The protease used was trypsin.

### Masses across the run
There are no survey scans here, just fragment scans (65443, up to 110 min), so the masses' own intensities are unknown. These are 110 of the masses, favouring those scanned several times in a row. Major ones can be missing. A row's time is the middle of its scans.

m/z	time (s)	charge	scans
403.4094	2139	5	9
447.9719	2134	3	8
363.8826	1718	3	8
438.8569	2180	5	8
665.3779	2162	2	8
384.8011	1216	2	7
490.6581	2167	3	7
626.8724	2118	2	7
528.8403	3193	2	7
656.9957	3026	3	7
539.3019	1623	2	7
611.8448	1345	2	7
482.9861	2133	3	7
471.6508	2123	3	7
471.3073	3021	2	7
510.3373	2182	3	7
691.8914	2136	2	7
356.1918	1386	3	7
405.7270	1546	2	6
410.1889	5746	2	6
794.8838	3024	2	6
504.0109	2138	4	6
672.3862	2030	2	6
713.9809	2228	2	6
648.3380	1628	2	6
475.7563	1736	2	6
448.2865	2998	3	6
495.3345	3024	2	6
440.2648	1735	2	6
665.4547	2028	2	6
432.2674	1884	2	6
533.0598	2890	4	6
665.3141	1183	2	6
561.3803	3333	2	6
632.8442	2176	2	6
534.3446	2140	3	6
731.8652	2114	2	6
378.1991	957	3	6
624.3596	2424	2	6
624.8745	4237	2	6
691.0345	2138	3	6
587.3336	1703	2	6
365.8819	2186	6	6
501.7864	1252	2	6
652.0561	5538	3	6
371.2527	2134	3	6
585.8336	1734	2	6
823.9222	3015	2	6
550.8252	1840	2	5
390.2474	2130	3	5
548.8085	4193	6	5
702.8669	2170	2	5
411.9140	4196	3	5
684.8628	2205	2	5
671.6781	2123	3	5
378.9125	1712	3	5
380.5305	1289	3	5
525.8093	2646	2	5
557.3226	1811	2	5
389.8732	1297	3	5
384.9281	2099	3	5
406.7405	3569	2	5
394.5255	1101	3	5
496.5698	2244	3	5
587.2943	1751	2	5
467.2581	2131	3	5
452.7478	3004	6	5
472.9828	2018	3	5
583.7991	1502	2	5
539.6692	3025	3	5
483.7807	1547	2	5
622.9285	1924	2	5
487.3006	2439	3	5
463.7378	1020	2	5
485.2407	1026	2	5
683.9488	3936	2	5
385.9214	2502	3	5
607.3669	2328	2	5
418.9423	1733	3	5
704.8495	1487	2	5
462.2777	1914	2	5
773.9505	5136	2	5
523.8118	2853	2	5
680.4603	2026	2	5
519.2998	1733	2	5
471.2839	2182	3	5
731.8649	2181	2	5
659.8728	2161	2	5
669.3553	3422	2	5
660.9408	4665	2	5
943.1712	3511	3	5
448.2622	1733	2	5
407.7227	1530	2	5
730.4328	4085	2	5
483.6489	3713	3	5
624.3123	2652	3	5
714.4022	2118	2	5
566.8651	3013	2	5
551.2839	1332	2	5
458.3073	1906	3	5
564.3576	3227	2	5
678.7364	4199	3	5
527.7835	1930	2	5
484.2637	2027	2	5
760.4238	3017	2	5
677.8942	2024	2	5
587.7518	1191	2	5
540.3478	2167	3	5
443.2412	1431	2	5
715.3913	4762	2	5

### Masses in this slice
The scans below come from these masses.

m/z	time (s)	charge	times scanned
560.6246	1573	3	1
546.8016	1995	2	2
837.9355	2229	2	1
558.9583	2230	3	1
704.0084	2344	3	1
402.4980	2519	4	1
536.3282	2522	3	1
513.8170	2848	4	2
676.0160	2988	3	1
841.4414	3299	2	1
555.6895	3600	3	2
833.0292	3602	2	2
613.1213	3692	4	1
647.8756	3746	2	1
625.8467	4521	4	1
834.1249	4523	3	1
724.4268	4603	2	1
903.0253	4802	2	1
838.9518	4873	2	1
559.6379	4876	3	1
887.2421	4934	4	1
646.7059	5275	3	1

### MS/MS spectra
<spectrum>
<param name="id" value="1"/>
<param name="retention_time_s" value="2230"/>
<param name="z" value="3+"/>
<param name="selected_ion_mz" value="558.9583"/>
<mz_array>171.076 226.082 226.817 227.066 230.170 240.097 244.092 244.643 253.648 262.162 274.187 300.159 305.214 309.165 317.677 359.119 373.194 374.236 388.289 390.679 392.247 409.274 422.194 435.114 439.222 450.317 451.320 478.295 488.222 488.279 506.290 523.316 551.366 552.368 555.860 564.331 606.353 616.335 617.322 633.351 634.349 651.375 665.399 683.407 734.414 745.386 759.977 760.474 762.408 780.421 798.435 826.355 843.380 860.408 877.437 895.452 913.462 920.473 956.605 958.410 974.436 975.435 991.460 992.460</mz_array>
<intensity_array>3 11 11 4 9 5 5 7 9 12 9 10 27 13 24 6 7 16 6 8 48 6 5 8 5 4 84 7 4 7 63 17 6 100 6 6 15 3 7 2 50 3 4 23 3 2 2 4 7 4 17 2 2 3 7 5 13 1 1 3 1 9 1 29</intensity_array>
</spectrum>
Proposed sequence: [TMTpro]-SNQQDDMTK[TMTpro] (99%)
Labelled peaks:
* 244.092 = internal QD
* 305.214 = tag ion
* 359.119 = internal QDD
* 392.247 = b1
* 451.320 = y1
* 478.295 = a2
* 488.279 = b2-H2O
* 506.290 = b2
* 552.368 = y2
* 606.353 = a3
* 616.335 = b3-H2O
* 617.322 = b3-NH3
* 634.349 = b3
* 665.399 = y3-H2O
* 683.407 = y3
* 734.414 = a4
* 745.386 = b4-NH3
* 762.408 = b4
* 780.421 = y4-H2O
* 798.435 = y4
* 860.408 = b5-NH3
* 877.437 = b5
* 895.452 = y5-H2O
* 913.462 = y5
* 975.435 = b6-NH3
* 992.460 = b6

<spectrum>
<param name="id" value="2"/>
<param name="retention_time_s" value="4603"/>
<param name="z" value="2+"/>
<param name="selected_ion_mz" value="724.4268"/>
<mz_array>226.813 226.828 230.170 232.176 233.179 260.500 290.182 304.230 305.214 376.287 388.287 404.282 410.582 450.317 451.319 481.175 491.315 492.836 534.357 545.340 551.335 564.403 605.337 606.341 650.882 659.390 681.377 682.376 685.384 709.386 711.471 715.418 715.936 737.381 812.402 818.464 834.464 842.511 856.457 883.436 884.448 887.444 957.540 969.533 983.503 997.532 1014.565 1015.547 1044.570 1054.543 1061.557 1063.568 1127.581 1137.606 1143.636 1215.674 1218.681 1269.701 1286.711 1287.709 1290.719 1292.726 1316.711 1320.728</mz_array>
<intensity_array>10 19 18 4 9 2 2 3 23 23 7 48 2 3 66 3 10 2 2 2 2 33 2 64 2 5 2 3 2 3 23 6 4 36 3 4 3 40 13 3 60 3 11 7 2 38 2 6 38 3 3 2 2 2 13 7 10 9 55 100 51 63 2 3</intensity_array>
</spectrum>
Proposed sequence: [TMTpro]-VSDMFLK[TMTpro] (99%)
Labelled peaks:
* 305.214 = tag ion
* 376.287 = a1
* 404.282 = b1
* 451.319 = y1
* 481.175 = internal SDMF
* 491.315 = b2
* 564.403 = y2
* 606.341 = b3
* 709.386 = a4
* 711.471 = y3
* 715.418 = p-H2O^2+
* 737.381 = b4
* 842.511 = y4
* 856.457 = a5
* 884.448 = b5
* 957.540 = y5
* 969.533 = a6
* 997.532 = b6
* 1044.570 = y6

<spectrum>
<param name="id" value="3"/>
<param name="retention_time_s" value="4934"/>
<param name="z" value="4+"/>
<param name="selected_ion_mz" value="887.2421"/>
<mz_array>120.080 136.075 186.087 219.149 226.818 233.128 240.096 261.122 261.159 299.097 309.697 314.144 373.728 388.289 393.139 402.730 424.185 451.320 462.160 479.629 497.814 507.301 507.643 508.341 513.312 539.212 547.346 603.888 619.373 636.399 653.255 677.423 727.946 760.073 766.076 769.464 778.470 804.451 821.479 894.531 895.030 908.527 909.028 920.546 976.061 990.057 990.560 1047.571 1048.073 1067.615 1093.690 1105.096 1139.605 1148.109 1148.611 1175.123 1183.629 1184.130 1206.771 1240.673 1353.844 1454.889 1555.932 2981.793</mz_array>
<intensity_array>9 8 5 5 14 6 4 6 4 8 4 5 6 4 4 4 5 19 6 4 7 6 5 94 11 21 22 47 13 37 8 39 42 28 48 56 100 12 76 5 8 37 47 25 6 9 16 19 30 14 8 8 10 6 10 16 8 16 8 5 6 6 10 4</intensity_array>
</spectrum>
Proposed sequence: [TMTpro]-EK[TMTpro]QVLFTTPYYDNSALFVGQQGK[TMTpro] (98%)
Labelled peaks:
* 120.080 = imm F
* 136.075 = imm Y
* 186.087 = internal GQ
* 233.128 = internal PY-CO
* 261.122 = internal PY
* 261.159 = internal LF
* 314.144 = internal GQQ
* 393.139 = internal YDN
* 402.730 = y5-NH3^2+
* 424.185 = internal PYY
* 451.320 = y1
* 497.814 = b3^2+
* 508.341 = y2
* 539.212 = internal PYYD
* 547.346 = b4^2+
* 603.888 = b5^2+
* 619.373 = y3-NH3
* 636.399 = y3
* 653.255 = internal PYYDN
* 677.423 = b6^2+
* 727.946 = b7^2+
* 769.464 = b8-H2O^2+
* 778.470 = b8^2+
* 804.451 = y5-NH3
* 821.479 = y5
* 908.527 = b10^2+
* 909.028 = b10^2+ iso1
* 920.546 = y6
* 990.057 = b11^2+
* 990.560 = b11^2+ iso1
* 1047.571 = b12^2+
* 1048.073 = b12^2+ iso1
* 1067.615 = y7
* 1093.690 = b4
* 1139.605 = b14-NH3^2+
* 1148.109 = b14^2+
* 1148.611 = b14^2+ iso1
* 1175.123 = b15-NH3^2+
* 1183.629 = b15^2+
* 1184.130 = b15^2+ iso1
* 1206.771 = b5
* 1353.844 = b6
* 1454.889 = b7
* 1555.932 = b8

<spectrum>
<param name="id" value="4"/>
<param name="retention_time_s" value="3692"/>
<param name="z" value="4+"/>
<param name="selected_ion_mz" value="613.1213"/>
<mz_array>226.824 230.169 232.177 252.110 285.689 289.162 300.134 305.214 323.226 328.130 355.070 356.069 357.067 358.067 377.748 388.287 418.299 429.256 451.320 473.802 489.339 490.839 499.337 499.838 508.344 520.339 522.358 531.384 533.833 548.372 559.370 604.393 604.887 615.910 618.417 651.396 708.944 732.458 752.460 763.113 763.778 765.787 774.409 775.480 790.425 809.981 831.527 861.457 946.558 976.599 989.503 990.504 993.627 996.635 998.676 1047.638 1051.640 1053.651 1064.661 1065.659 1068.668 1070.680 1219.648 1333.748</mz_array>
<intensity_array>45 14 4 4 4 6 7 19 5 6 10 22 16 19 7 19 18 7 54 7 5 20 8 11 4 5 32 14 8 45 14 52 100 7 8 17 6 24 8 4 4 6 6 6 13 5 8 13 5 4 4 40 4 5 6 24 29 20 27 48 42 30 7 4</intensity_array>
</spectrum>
Proposed sequence: [TMTpro]-ILSGGVDSN[Deamidated]ALHK[TMTpro]PK[TMTpro] (95%)
Labelled peaks:
* 305.214 = tag ion
* 418.299 = b1
* 451.320 = y1
* 490.839 = y3^2+
* 531.384 = b2
* 548.372 = y2
* 559.370 = y4^2+
* 615.910 = y5^2+
* 618.417 = b3
* 708.944 = y7^2+
* 732.458 = b5
* 752.460 = y8^2+
* 809.981 = y9^2+
* 831.527 = b6
* 946.558 = b7
* 1219.648 = b10

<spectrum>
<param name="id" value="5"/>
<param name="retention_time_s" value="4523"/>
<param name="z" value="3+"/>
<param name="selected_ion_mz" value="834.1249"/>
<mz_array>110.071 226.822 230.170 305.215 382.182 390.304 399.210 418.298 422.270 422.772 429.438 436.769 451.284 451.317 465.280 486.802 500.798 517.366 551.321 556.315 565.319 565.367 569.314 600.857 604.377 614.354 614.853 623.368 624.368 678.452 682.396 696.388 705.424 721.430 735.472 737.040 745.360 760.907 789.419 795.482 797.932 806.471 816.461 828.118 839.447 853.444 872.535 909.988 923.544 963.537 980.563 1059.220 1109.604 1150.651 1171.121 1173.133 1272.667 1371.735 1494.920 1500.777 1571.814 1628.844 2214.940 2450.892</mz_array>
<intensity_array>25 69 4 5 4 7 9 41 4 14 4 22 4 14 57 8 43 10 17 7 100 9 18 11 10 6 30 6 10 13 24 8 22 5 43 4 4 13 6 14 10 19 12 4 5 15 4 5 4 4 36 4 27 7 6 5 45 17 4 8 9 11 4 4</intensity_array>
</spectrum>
Proposed sequence: [TMTpro]-LFLGHGAEVYEGQIIGIHSR (99%)
Labelled peaks:
* 110.071 = imm H
* 305.215 = tag ion
* 382.182 = y3-NH3
* 390.304 = a1
* 399.210 = y3
* 418.298 = b1
* 436.769 = b5^2+
* 465.280 = b6^2+
* 500.798 = b7^2+
* 556.315 = b8-H2O^2+
* 565.319 = b8^2+
* 565.367 = b2
* 569.314 = y5
* 614.853 = b9^2+
* 678.452 = b3
* 682.396 = y6
* 696.388 = b10^2+
* 735.472 = b4
* 760.907 = b11^2+
* 789.419 = b12^2+
* 795.482 = y7
* 828.118 = p-H2O^3+
* 853.444 = b13^2+
* 872.535 = b5
* 909.988 = b14^2+
* 923.544 = y8
* 963.537 = y9-NH3
* 980.563 = y9
* 1109.604 = y10
* 1272.667 = y11
* 1371.735 = y12
* 1500.777 = y13
* 1571.814 = y14
* 1628.844 = y15

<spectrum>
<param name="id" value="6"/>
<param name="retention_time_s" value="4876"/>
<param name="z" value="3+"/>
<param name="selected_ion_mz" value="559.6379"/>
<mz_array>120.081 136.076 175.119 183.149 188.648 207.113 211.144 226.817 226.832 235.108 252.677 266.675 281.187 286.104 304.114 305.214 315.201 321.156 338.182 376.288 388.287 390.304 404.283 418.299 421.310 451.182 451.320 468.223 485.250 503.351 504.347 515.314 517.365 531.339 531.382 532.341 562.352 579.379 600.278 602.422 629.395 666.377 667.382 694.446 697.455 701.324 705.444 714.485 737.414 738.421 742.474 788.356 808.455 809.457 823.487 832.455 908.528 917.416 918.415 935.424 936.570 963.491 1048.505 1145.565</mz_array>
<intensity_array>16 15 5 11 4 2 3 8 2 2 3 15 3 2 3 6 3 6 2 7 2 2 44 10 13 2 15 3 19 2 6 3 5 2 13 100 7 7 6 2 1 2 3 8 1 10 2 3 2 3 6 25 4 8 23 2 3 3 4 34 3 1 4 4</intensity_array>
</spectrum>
Proposed sequence: [TMTpro]-VQPLFSTDFYR (99%)
Labelled peaks:
* 120.081 = imm F
* 136.076 = imm Y
* 175.119 = y1
* 183.149 = internal PL-CO
* 207.113 = internal FS-CO
* 211.144 = internal PL
* 235.108 = internal FS
* 286.104 = internal STD-H2O
* 304.114 = internal STD
* 305.214 = tag ion
* 321.156 = y2-NH3
* 338.182 = y2
* 376.288 = a1
* 404.283 = b1
* 451.182 = internal FSTD
* 485.250 = y3
* 504.347 = a2
* 515.314 = b2-NH3
* 532.341 = b2
* 600.278 = y4
* 629.395 = b3
* 701.324 = y5
* 714.485 = a4
* 742.474 = b4
* 788.356 = y6
* 917.416 = y7-H2O
* 918.415 = y7-H2O iso1
* 935.424 = y7
* 1048.505 = y8
* 1145.565 = y9

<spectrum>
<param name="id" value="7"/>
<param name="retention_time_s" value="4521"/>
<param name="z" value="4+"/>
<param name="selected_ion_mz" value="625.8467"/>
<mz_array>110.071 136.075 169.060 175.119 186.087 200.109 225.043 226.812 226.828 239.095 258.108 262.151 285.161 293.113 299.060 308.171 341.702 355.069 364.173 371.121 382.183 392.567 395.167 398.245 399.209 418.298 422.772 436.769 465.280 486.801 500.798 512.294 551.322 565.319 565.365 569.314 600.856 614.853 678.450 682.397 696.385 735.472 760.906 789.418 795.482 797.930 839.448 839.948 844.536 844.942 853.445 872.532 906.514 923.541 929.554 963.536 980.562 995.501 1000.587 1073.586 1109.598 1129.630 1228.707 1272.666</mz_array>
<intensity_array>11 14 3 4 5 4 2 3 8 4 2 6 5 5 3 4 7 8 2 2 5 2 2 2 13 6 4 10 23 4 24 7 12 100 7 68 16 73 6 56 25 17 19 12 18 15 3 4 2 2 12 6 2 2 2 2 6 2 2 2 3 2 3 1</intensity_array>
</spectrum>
The same neutral mass as scan 5, at another charge and at about the same time. Shared peaks include scan 5's y3, y5, y6, y7, y8, y9, y10 and y11.
Proposed sequence: [TMTpro]-LFLGHGAEVYEGQIIGIHSR (99%)
Labelled peaks:
* 110.071 = imm H
* 136.075 = imm Y
* 175.119 = y1
* 186.087 = internal GQ
* 200.109 = y3^2+
* 258.108 = internal GAE
* 262.151 = y2
* 285.161 = y5^2+
* 293.113 = internal YE
* 308.171 = internal LGH
* 341.702 = y6^2+
* 382.183 = y3-NH3
* 395.167 = internal HGAE
* 398.245 = y7^2+
* 399.209 = y3
* 418.298 = b1
* 436.769 = b5^2+
* 465.280 = b6^2+
* 500.798 = b7^2+
* 512.294 = y4
* 565.319 = b8^2+
* 565.365 = b2
* 569.314 = y5
* 614.853 = b9^2+
* 678.450 = b3
* 682.397 = y6
* 696.385 = b10^2+
* 735.472 = b4
* 760.906 = b11^2+
* 789.418 = b12^2+
* 795.482 = y7
* 844.536 = a5
* 853.445 = b13^2+
* 872.532 = b5
* 906.514 = y8-NH3
* 923.541 = y8
* 929.554 = b6
* 963.536 = y9-NH3
* 980.562 = y9
* 1000.587 = b7
* 1109.598 = y10
* 1129.630 = b8
* 1228.707 = b9
* 1272.666 = y11

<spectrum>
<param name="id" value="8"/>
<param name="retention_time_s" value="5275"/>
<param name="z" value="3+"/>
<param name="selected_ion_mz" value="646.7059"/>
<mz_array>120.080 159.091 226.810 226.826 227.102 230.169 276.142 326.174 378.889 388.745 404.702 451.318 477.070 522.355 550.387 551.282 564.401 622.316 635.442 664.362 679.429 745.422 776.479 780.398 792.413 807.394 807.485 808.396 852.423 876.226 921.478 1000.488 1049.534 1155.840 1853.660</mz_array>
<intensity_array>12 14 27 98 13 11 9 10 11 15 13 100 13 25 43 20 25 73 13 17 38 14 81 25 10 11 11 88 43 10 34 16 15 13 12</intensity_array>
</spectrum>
Proposed sequence: [TMTpro]-MDAWLQLPEVK[TMTpro] (99%)
Labelled peaks:
* 159.091 = imm W
* 227.102 = internal PE
* 388.745 = y4^2+
* 451.318 = y1
* 550.387 = y2
* 551.282 = b2
* 622.316 = b3
* 679.429 = y3
* 776.479 = y4
* 780.398 = a4
* 808.396 = b4
* 921.478 = b5
* 1049.534 = b6

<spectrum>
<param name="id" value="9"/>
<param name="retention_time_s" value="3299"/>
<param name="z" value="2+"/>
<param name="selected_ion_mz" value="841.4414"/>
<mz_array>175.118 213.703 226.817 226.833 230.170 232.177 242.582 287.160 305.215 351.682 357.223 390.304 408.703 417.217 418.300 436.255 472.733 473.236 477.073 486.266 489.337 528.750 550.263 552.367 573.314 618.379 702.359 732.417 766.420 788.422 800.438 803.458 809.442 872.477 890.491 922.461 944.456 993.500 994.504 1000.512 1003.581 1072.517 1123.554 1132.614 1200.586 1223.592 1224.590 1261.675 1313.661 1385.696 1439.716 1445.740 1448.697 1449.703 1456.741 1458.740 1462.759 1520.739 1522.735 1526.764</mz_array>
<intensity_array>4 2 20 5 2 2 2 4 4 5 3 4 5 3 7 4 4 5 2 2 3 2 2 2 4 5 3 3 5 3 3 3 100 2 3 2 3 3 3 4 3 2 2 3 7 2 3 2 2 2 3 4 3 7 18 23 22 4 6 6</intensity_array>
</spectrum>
Proposed sequence: [TMTpro]-LAENASLEEM[Oxidation]VR (90%)
Labelled peaks:
* 175.118 = y1
* 305.215 = tag ion
* 357.223 = y3-CH4SO
* 390.304 = a1
* 418.300 = b1
* 486.266 = y4-CH4SO
* 489.337 = b2
* 550.263 = y4
* 618.379 = b3
* 732.417 = b4
* 803.458 = b5
* 809.442 = p-CH4SO^2+
* 872.477 = b6-H2O
* 890.491 = b6
* 1000.512 = y9-CH4SO
* 1003.581 = b7
* 1132.614 = b8
* 1200.586 = y11-CH4SO
* 1261.675 = b9
Another precursor seems to contribute: [TMTpro]-MHENQQPQTEAFELSAAER (3+, m/z 840.74): b2 573.314, b3 702.359, y8 922.461, b5 944.456, y9 993.500, b6 1072.517, y11 1223.592, y13 1448.697

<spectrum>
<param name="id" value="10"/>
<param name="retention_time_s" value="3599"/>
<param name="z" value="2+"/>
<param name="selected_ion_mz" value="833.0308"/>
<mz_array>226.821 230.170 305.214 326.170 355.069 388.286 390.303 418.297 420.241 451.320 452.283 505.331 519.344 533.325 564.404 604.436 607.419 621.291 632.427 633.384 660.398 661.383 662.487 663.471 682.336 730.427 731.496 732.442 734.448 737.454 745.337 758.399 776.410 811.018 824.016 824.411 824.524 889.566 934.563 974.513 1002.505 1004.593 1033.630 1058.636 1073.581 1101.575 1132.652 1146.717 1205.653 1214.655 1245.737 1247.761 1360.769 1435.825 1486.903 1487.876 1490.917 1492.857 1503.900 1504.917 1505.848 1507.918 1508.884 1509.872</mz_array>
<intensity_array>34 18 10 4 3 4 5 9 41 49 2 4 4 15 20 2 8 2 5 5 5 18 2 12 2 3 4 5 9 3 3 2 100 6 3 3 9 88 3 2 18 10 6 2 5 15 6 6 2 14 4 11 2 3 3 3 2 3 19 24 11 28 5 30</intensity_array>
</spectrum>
Proposed sequence: [TMTpro]-LTIVTPEK[TMTpro]R (90%)
Labelled peaks:
* 305.214 = tag ion
* 390.303 = a1
* 418.297 = b1
* 519.344 = b2
* 604.436 = a3
* 607.419 = y2
* 632.427 = b3
* 731.496 = b4
* 737.454 = b8-NH3^2+
* 824.016 = p-H2O^2+
* 934.563 = y5
* 1033.630 = y6
* 1058.636 = b7
* 1146.717 = y7
* 1247.761 = y8
Another precursor seems to contribute: [TMTpro]-DIQDPEVIK[TMTpro] (2+, m/z 832.99): y1 451.320, b2 533.325, y2 564.404, b3 661.383, y3 663.471, b4 776.410, y5 889.566, b6 1002.505, y6 1004.593, b7 1101.575, y7 1132.652, b8 1214.655, y8 1245.737

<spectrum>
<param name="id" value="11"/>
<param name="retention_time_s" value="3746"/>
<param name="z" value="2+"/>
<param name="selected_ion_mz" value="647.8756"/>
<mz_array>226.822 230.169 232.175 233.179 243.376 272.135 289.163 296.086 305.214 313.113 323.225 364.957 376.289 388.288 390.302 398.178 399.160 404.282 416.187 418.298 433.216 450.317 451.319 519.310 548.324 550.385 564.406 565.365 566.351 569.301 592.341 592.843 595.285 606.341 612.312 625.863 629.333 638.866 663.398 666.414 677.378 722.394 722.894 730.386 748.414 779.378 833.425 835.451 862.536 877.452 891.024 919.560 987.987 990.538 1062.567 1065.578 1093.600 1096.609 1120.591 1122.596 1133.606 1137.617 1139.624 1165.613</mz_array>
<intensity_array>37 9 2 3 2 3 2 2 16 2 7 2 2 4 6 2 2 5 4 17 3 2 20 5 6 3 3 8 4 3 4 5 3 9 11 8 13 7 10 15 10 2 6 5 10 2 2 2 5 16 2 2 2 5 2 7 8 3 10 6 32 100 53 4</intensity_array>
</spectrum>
Proposed sequence: [TMTpro]-LFTPVGSNR (99%)
Labelled peaks:
* 272.135 = y2-NH3
* 289.163 = y2
* 305.214 = tag ion
* 390.302 = a1
* 416.187 = y4-NH3
* 418.298 = b1
* 433.216 = y4
* 565.365 = b2
* 612.312 = y6-NH3
* 629.333 = y6
* 638.866 = p-H2O^2+
* 666.414 = b3
* 730.386 = y7
* 862.536 = b5
* 877.452 = y8
* 919.560 = b6

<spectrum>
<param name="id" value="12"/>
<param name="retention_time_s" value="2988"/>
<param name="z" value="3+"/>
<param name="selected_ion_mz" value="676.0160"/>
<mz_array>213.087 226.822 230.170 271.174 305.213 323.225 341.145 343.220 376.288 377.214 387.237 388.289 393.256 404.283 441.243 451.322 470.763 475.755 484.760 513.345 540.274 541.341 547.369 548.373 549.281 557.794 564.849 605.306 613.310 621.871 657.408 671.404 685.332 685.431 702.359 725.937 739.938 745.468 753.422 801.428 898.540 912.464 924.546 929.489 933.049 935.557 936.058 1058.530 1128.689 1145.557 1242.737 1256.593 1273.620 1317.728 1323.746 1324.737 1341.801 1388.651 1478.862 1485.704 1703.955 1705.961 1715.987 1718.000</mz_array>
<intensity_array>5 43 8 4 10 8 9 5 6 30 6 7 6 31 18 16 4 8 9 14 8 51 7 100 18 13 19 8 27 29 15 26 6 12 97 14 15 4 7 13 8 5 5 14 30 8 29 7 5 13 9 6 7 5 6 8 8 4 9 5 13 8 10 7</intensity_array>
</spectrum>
Proposed sequence: [TMTpro]-VHPDQSEQVPGMIER (99%)
Labelled peaks:
* 213.087 = internal PD
* 271.174 = b2^2+
* 305.213 = tag ion
* 341.145 = internal PDQ
* 376.288 = a1
* 377.214 = b4^2+
* 404.283 = b1
* 441.243 = b5^2+
* 475.755 = b6-H2O^2+
* 484.760 = b6^2+
* 513.345 = a2
* 540.274 = b7-H2O^2+
* 541.341 = b2
* 549.281 = b7^2+
* 605.306 = y5
* 613.310 = b8^2+
* 685.332 = y6-NH3
* 702.359 = y6
* 753.422 = b4
* 801.428 = y7
* 912.464 = y8-NH3
* 929.489 = y8
* 1058.530 = y9
* 1145.557 = y10
* 1256.593 = y11-NH3
* 1273.620 = y11
* 1388.651 = y12
* 1485.704 = y13

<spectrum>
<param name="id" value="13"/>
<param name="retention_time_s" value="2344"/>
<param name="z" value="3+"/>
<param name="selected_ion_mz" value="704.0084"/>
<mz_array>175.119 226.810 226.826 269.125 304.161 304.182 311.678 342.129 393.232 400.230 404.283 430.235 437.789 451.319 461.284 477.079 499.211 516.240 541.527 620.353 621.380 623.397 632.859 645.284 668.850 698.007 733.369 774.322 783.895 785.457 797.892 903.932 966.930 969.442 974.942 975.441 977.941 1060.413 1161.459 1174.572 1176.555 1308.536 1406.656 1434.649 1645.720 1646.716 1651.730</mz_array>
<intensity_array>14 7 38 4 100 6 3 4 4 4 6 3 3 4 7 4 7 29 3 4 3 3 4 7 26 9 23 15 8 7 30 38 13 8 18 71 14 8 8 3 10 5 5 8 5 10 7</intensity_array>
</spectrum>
Proposed sequence: [TMTpro]-VRNQFTGNDEEPDER (99%)
Labelled peaks:
* 175.119 = y1
* 304.161 = y2
* 342.129 = internal EPD
* 393.232 = b4-NH3^2+
* 404.283 = b1
* 499.211 = y4-NH3
* 516.240 = y4
* 645.284 = y5
* 668.850 = b9^2+
* 698.007 = p-H2O^3+
* 733.369 = b10^2+
* 774.322 = y6
* 785.457 = b4-NH3
* 797.892 = b11^2+
* 903.932 = b13^2+
* 1060.413 = y9
* 1161.459 = y10
* 1308.536 = y11

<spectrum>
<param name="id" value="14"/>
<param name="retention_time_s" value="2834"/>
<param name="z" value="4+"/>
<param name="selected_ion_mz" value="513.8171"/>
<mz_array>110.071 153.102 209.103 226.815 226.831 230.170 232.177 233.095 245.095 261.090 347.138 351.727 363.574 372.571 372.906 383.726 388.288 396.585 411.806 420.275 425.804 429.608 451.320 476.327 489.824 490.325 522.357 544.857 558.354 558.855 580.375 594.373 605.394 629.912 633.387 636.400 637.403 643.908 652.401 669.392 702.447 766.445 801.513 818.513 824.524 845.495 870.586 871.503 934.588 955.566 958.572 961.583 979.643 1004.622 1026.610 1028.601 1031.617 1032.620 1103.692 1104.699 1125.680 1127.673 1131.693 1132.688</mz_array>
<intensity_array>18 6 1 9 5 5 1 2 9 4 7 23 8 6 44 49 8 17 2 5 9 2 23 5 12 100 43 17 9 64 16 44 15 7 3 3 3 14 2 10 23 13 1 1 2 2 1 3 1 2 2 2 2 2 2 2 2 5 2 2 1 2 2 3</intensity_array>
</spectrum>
Proposed sequence: [TMTpro]-K[TMTpro]LEHAVPM[Oxidation]AK[TMTpro] (99%)
Labelled peaks:
* 110.071 = imm H
* 209.103 = internal HA
* 245.095 = internal PM[Oxidation]
* 351.727 = y4-CH4SO^2+
* 372.906 = b4^3+
* 383.726 = y4^2+
* 396.585 = b5^3+
* 425.804 = b2^2+
* 429.608 = b6^3+
* 451.320 = y1
* 490.325 = b3^2+
* 522.357 = y2
* 558.855 = b4^2+
* 594.373 = b5^2+
* 605.394 = y3-CH4SO
* 643.908 = b6^2+
* 669.392 = y3
* 702.447 = y4-CH4SO
* 766.445 = y4
* 801.513 = y5-CH4SO
* 979.643 = b3

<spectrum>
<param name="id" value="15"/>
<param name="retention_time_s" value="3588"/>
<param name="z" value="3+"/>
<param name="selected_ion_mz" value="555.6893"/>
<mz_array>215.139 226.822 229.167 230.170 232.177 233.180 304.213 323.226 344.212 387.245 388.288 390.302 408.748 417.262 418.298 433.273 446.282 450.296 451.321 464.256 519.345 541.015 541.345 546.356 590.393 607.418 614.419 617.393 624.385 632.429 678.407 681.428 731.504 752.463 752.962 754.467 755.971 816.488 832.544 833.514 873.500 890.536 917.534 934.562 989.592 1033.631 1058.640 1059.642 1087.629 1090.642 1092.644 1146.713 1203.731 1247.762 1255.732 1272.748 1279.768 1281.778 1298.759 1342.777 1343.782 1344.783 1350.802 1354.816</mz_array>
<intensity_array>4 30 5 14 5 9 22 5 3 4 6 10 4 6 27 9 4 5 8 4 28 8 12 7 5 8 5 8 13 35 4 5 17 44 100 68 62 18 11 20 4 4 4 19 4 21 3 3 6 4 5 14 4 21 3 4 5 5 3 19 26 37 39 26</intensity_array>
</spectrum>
Same neutral mass as scan 10, in a different charge state and at about the same time. The peaks in common include that scan's b3, b4, b7, y2, y5, y6, y7 and y8.
Proposed sequence: [TMTpro]-LTIVTPEK[TMTpro]R (99%)
Labelled peaks:
* 304.213 = y2^2+
* 390.302 = a1
* 408.748 = y4-NH3^2+
* 417.262 = y4^2+
* 418.298 = b1
* 519.345 = b2
* 590.393 = y2-NH3
* 607.418 = y2
* 614.419 = b3-H2O
* 624.385 = y8^2+
* 632.429 = b3
* 731.504 = b4
* 816.488 = y4-NH3
* 832.544 = b5
* 833.514 = y4
* 917.534 = y5-NH3
* 934.562 = y5
* 1033.631 = y6
* 1058.640 = b7
* 1059.642 = b7 iso1
* 1146.713 = y7
* 1247.762 = y8

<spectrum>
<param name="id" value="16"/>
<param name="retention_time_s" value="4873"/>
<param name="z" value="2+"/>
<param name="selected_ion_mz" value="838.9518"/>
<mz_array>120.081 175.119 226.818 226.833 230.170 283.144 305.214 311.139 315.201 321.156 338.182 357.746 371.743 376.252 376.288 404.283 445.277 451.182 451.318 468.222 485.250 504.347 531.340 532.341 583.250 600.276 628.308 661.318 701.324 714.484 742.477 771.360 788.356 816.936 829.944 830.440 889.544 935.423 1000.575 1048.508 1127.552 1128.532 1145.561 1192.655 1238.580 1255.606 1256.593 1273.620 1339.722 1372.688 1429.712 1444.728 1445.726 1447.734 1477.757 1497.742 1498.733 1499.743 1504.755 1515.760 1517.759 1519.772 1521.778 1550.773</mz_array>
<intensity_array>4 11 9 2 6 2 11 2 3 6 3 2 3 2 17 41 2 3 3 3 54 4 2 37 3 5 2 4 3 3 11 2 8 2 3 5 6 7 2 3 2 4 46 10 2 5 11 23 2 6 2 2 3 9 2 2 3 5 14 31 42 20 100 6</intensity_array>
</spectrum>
The same neutral mass as scan 6, at another charge and at about the same time. Recurring here: scan 6's y2, y3, y4, y5, y6, y7, y8 and y9.
Proposed sequence: [TMTpro]-VQPLFSTDFYR (99%)
Labelled peaks:
* 120.081 = imm F
* 175.119 = y1
* 283.144 = internal FY-CO
* 305.214 = tag ion
* 311.139 = internal FY
* 321.156 = y2-NH3
* 338.182 = y2
* 376.288 = a1
* 404.283 = b1
* 451.182 = internal FSTD
* 485.250 = y3
* 504.347 = a2
* 532.341 = b2
* 583.250 = y4-NH3
* 600.276 = y4
* 628.308 = y10-H2O^2+
* 661.318 = internal PLFSTD
* 701.324 = y5
* 714.484 = a4
* 742.477 = b4
* 788.356 = y6
* 829.944 = p-H2O^2+
* 830.440 = p-NH3^2+
* 889.544 = b5
* 935.423 = y7
* 1048.508 = y8
* 1127.552 = y9-H2O
* 1128.532 = y9-NH3
* 1145.561 = y9
* 1192.655 = b8
* 1255.606 = y10-H2O
* 1256.593 = y10-NH3
* 1273.620 = y10
* 1339.722 = b9

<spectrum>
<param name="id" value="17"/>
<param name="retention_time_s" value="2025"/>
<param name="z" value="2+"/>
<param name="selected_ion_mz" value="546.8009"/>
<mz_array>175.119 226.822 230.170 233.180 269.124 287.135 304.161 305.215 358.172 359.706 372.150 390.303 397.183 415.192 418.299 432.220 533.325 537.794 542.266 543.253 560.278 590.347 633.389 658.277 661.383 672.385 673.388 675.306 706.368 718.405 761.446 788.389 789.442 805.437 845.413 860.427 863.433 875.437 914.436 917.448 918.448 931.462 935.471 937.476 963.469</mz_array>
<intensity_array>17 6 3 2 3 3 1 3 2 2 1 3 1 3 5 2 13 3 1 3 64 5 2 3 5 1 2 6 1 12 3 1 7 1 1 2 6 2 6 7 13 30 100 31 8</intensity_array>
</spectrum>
Proposed sequence: [TMTpro]-IDGAGAER (99%)
Labelled peaks:
* 175.119 = y1
* 287.135 = y2-NH3
* 304.161 = y2
* 305.215 = tag ion
* 358.172 = y3-NH3
* 390.303 = a1
* 415.192 = y4-NH3
* 418.299 = b1
* 432.220 = y4
* 533.325 = b2
* 537.794 = p-H2O^2+
* 542.266 = y6-H2O
* 543.253 = y6-NH3
* 560.278 = y6
* 590.347 = b3
* 633.389 = a4
* 658.277 = y7-NH3
* 661.383 = b4
* 675.306 = y7
* 718.405 = b5
* 761.446 = a6
* 789.442 = b6

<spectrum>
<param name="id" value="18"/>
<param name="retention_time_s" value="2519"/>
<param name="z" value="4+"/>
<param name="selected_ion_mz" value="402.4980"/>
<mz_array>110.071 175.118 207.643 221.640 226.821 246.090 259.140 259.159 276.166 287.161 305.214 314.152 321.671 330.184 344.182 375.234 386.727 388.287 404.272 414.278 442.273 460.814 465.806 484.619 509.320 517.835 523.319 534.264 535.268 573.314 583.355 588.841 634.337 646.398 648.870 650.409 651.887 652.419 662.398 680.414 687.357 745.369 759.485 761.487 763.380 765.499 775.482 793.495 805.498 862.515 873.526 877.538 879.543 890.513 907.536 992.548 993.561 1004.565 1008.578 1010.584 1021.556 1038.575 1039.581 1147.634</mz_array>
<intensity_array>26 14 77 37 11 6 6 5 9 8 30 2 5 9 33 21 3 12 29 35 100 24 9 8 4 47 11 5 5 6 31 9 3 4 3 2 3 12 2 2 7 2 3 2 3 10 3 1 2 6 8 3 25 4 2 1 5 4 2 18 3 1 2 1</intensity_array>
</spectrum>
Proposed sequence: [TMTpro]-HMNIK[TMTpro]VTR (99%)
Labelled peaks:
* 110.071 = imm H
* 175.118 = y1
* 221.640 = b1^2+
* 246.090 = internal MN
* 259.140 = y2-NH3
* 276.166 = y2
* 287.161 = b2^2+
* 305.214 = tag ion
* 344.182 = b3^2+
* 375.234 = y3
* 404.272 = y4^2+
* 414.278 = a1
* 442.273 = b1
* 460.814 = y5^2+
* 509.320 = y6-NH3^2+
* 517.835 = y6^2+
* 573.314 = b2
* 583.355 = y7^2+
* 687.357 = b3

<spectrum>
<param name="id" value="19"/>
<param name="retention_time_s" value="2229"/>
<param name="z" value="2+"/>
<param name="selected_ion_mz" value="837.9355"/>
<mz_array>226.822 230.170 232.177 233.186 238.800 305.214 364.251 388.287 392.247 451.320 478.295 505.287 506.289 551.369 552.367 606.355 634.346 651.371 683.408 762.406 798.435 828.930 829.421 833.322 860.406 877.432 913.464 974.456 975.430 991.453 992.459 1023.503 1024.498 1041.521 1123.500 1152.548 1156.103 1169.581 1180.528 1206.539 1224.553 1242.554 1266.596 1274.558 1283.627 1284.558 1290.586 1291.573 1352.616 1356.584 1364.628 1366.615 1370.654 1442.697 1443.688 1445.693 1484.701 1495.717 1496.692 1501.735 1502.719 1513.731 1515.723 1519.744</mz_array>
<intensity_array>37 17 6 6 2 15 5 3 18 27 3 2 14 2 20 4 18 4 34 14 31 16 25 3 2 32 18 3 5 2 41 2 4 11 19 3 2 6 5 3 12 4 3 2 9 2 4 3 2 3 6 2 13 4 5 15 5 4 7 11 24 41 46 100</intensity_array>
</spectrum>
The same neutral mass as scan 1, at another charge and at about the same time. The peaks in common include that scan's b4, b5, b6, y1, y2, y3, y4 and y5.
Proposed sequence: [TMTpro]-SNQQDDMTK[TMTpro] (99%)
Labelled peaks:
* 305.214 = tag ion
* 364.251 = a1
* 392.247 = b1
* 451.320 = y1
* 478.295 = a2
* 506.289 = b2
* 552.367 = y2
* 606.355 = a3
* 634.346 = b3
* 683.408 = y3
* 762.406 = b4
* 798.435 = y4
* 828.930 = p-H2O^2+
* 829.421 = p-NH3^2+
* 860.406 = b5-NH3
* 877.432 = b5
* 913.464 = y5
* 974.456 = b6-H2O
* 975.430 = b6-NH3
* 992.459 = b6
* 1023.503 = y6-H2O
* 1024.498 = y6-NH3
* 1041.521 = y6
* 1123.500 = b7
* 1152.548 = y7-NH3
* 1169.581 = y7
* 1206.539 = b8-H2O
* 1224.553 = b8
* 1266.596 = y8-NH3
* 1283.627 = y8

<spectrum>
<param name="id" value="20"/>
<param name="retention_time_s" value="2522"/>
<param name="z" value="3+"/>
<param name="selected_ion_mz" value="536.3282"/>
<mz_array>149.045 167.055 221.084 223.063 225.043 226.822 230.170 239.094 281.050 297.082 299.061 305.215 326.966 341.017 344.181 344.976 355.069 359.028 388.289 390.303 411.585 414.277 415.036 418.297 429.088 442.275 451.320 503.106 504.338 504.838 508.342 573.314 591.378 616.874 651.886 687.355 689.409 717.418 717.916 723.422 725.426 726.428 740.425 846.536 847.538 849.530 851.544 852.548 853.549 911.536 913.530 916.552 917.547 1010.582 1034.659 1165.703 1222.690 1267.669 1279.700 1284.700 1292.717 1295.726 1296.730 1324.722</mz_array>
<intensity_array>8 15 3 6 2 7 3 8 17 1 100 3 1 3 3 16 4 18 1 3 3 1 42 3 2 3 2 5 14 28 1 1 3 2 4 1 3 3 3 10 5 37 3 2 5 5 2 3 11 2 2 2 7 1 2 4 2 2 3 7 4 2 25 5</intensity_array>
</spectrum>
Same neutral mass as scan 18, at another charge and at about the same time. The peaks in common include scan 18's b1, b2, b3 and b3^2+.
Proposed sequence: [TMTpro]-HMNIK[TMTpro]VTR (90%)
Labelled peaks:
* 305.215 = tag ion
* 344.181 = b3^2+
* 414.277 = a1
* 442.275 = b1
* 573.314 = b2
* 616.874 = b5^2+
* 687.355 = b3
* 1034.659 = y6
* 1165.703 = y7

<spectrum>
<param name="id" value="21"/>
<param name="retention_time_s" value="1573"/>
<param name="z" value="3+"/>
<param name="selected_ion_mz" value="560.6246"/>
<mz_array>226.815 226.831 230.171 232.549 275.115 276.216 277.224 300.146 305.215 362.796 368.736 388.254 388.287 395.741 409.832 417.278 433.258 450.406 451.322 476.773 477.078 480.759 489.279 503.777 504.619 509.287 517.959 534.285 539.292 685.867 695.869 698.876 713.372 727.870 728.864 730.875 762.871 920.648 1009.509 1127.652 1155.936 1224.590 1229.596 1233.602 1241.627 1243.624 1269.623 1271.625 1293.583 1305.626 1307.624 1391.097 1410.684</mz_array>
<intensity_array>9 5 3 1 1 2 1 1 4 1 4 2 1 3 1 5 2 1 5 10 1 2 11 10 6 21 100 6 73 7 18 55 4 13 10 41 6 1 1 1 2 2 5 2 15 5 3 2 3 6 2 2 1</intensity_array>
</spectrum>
Proposed sequence: [TMTpro]-M[Oxidation]M[Oxidation]ESEREK[TMTpro] (90%)
Labelled peaks:
* 305.215 = tag ion
* 368.736 = y3^2+
* 433.258 = y4^2+
* 451.322 = y1
* 476.773 = y5^2+
* 539.292 = p-CH4SO^3+

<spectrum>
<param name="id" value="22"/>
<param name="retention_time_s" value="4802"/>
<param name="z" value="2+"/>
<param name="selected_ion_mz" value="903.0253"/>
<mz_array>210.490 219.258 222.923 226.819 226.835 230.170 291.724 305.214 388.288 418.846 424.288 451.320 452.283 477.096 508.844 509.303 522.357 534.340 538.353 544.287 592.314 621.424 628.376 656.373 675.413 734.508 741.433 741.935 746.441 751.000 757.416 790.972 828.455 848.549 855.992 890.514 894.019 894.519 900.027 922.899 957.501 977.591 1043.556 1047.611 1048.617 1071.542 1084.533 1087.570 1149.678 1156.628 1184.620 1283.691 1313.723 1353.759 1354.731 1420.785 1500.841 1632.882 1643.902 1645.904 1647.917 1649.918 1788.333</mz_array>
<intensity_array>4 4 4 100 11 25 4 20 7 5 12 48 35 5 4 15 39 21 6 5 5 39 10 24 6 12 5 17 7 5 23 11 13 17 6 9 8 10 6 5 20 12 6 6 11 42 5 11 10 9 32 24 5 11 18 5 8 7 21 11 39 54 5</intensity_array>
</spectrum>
Proposed sequence: [TMTpro]-FGFTAENIVAK[TMTpro] (99%)
Labelled peaks:
* 305.214 = tag ion
* 424.288 = a1
* 451.320 = y1
* 452.283 = b1
* 509.303 = b2
* 522.357 = y2
* 621.424 = y3
* 628.376 = a3
* 656.373 = b3
* 734.508 = y4
* 757.416 = b4
* 828.455 = b5
* 848.549 = y5
* 894.019 = p-H2O^2+
* 894.519 = p-NH3^2+
* 957.501 = b6
* 977.591 = y6
* 1071.542 = b7
* 1149.678 = y8
* 1156.628 = a8
* 1184.620 = b8
* 1283.691 = b9
* 1353.759 = y10
* 1354.731 = b10

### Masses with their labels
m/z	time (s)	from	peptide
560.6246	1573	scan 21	[TMTpro]-M[Oxidation]M[Oxidation]ESEREK[TMTpro]
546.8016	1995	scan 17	[TMTpro]-IDGAGAER
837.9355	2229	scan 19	[TMTpro]-SNQQDDMTK[TMTpro]
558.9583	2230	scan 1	[TMTpro]-SNQQDDMTK[TMTpro]
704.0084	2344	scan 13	[TMTpro]-VRNQFTGNDEEPDER
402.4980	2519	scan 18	[TMTpro]-HMNIK[TMTpro]VTR
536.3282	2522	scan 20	[TMTpro]-HMNIK[TMTpro]VTR
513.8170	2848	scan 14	[TMTpro]-K[TMTpro]LEHAVPM[Oxidation]AK[TMTpro]
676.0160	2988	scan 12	[TMTpro]-VHPDQSEQVPGMIER
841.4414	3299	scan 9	[TMTpro]-LAENASLEEM[Oxidation]VR
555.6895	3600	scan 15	[TMTpro]-LTIVTPEK[TMTpro]R
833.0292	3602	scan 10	[TMTpro]-LTIVTPEK[TMTpro]R
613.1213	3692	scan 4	[TMTpro]-ILSGGVDSN[Deamidated]ALHK[TMTpro]PK[TMTpro]
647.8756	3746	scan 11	[TMTpro]-LFTPVGSNR
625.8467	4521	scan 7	[TMTpro]-LFLGHGAEVYEGQIIGIHSR
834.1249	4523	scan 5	[TMTpro]-LFLGHGAEVYEGQIIGIHSR
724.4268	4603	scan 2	[TMTpro]-VSDMFLK[TMTpro]
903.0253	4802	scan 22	[TMTpro]-FGFTAENIVAK[TMTpro]
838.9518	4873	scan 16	[TMTpro]-VQPLFSTDFYR
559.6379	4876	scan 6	[TMTpro]-VQPLFSTDFYR
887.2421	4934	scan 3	[TMTpro]-EK[TMTpro]QVLFTTPYYDNSALFVGQQGK[TMTpro]
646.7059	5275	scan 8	[TMTpro]-MDAWLQLPEVK[TMTpro]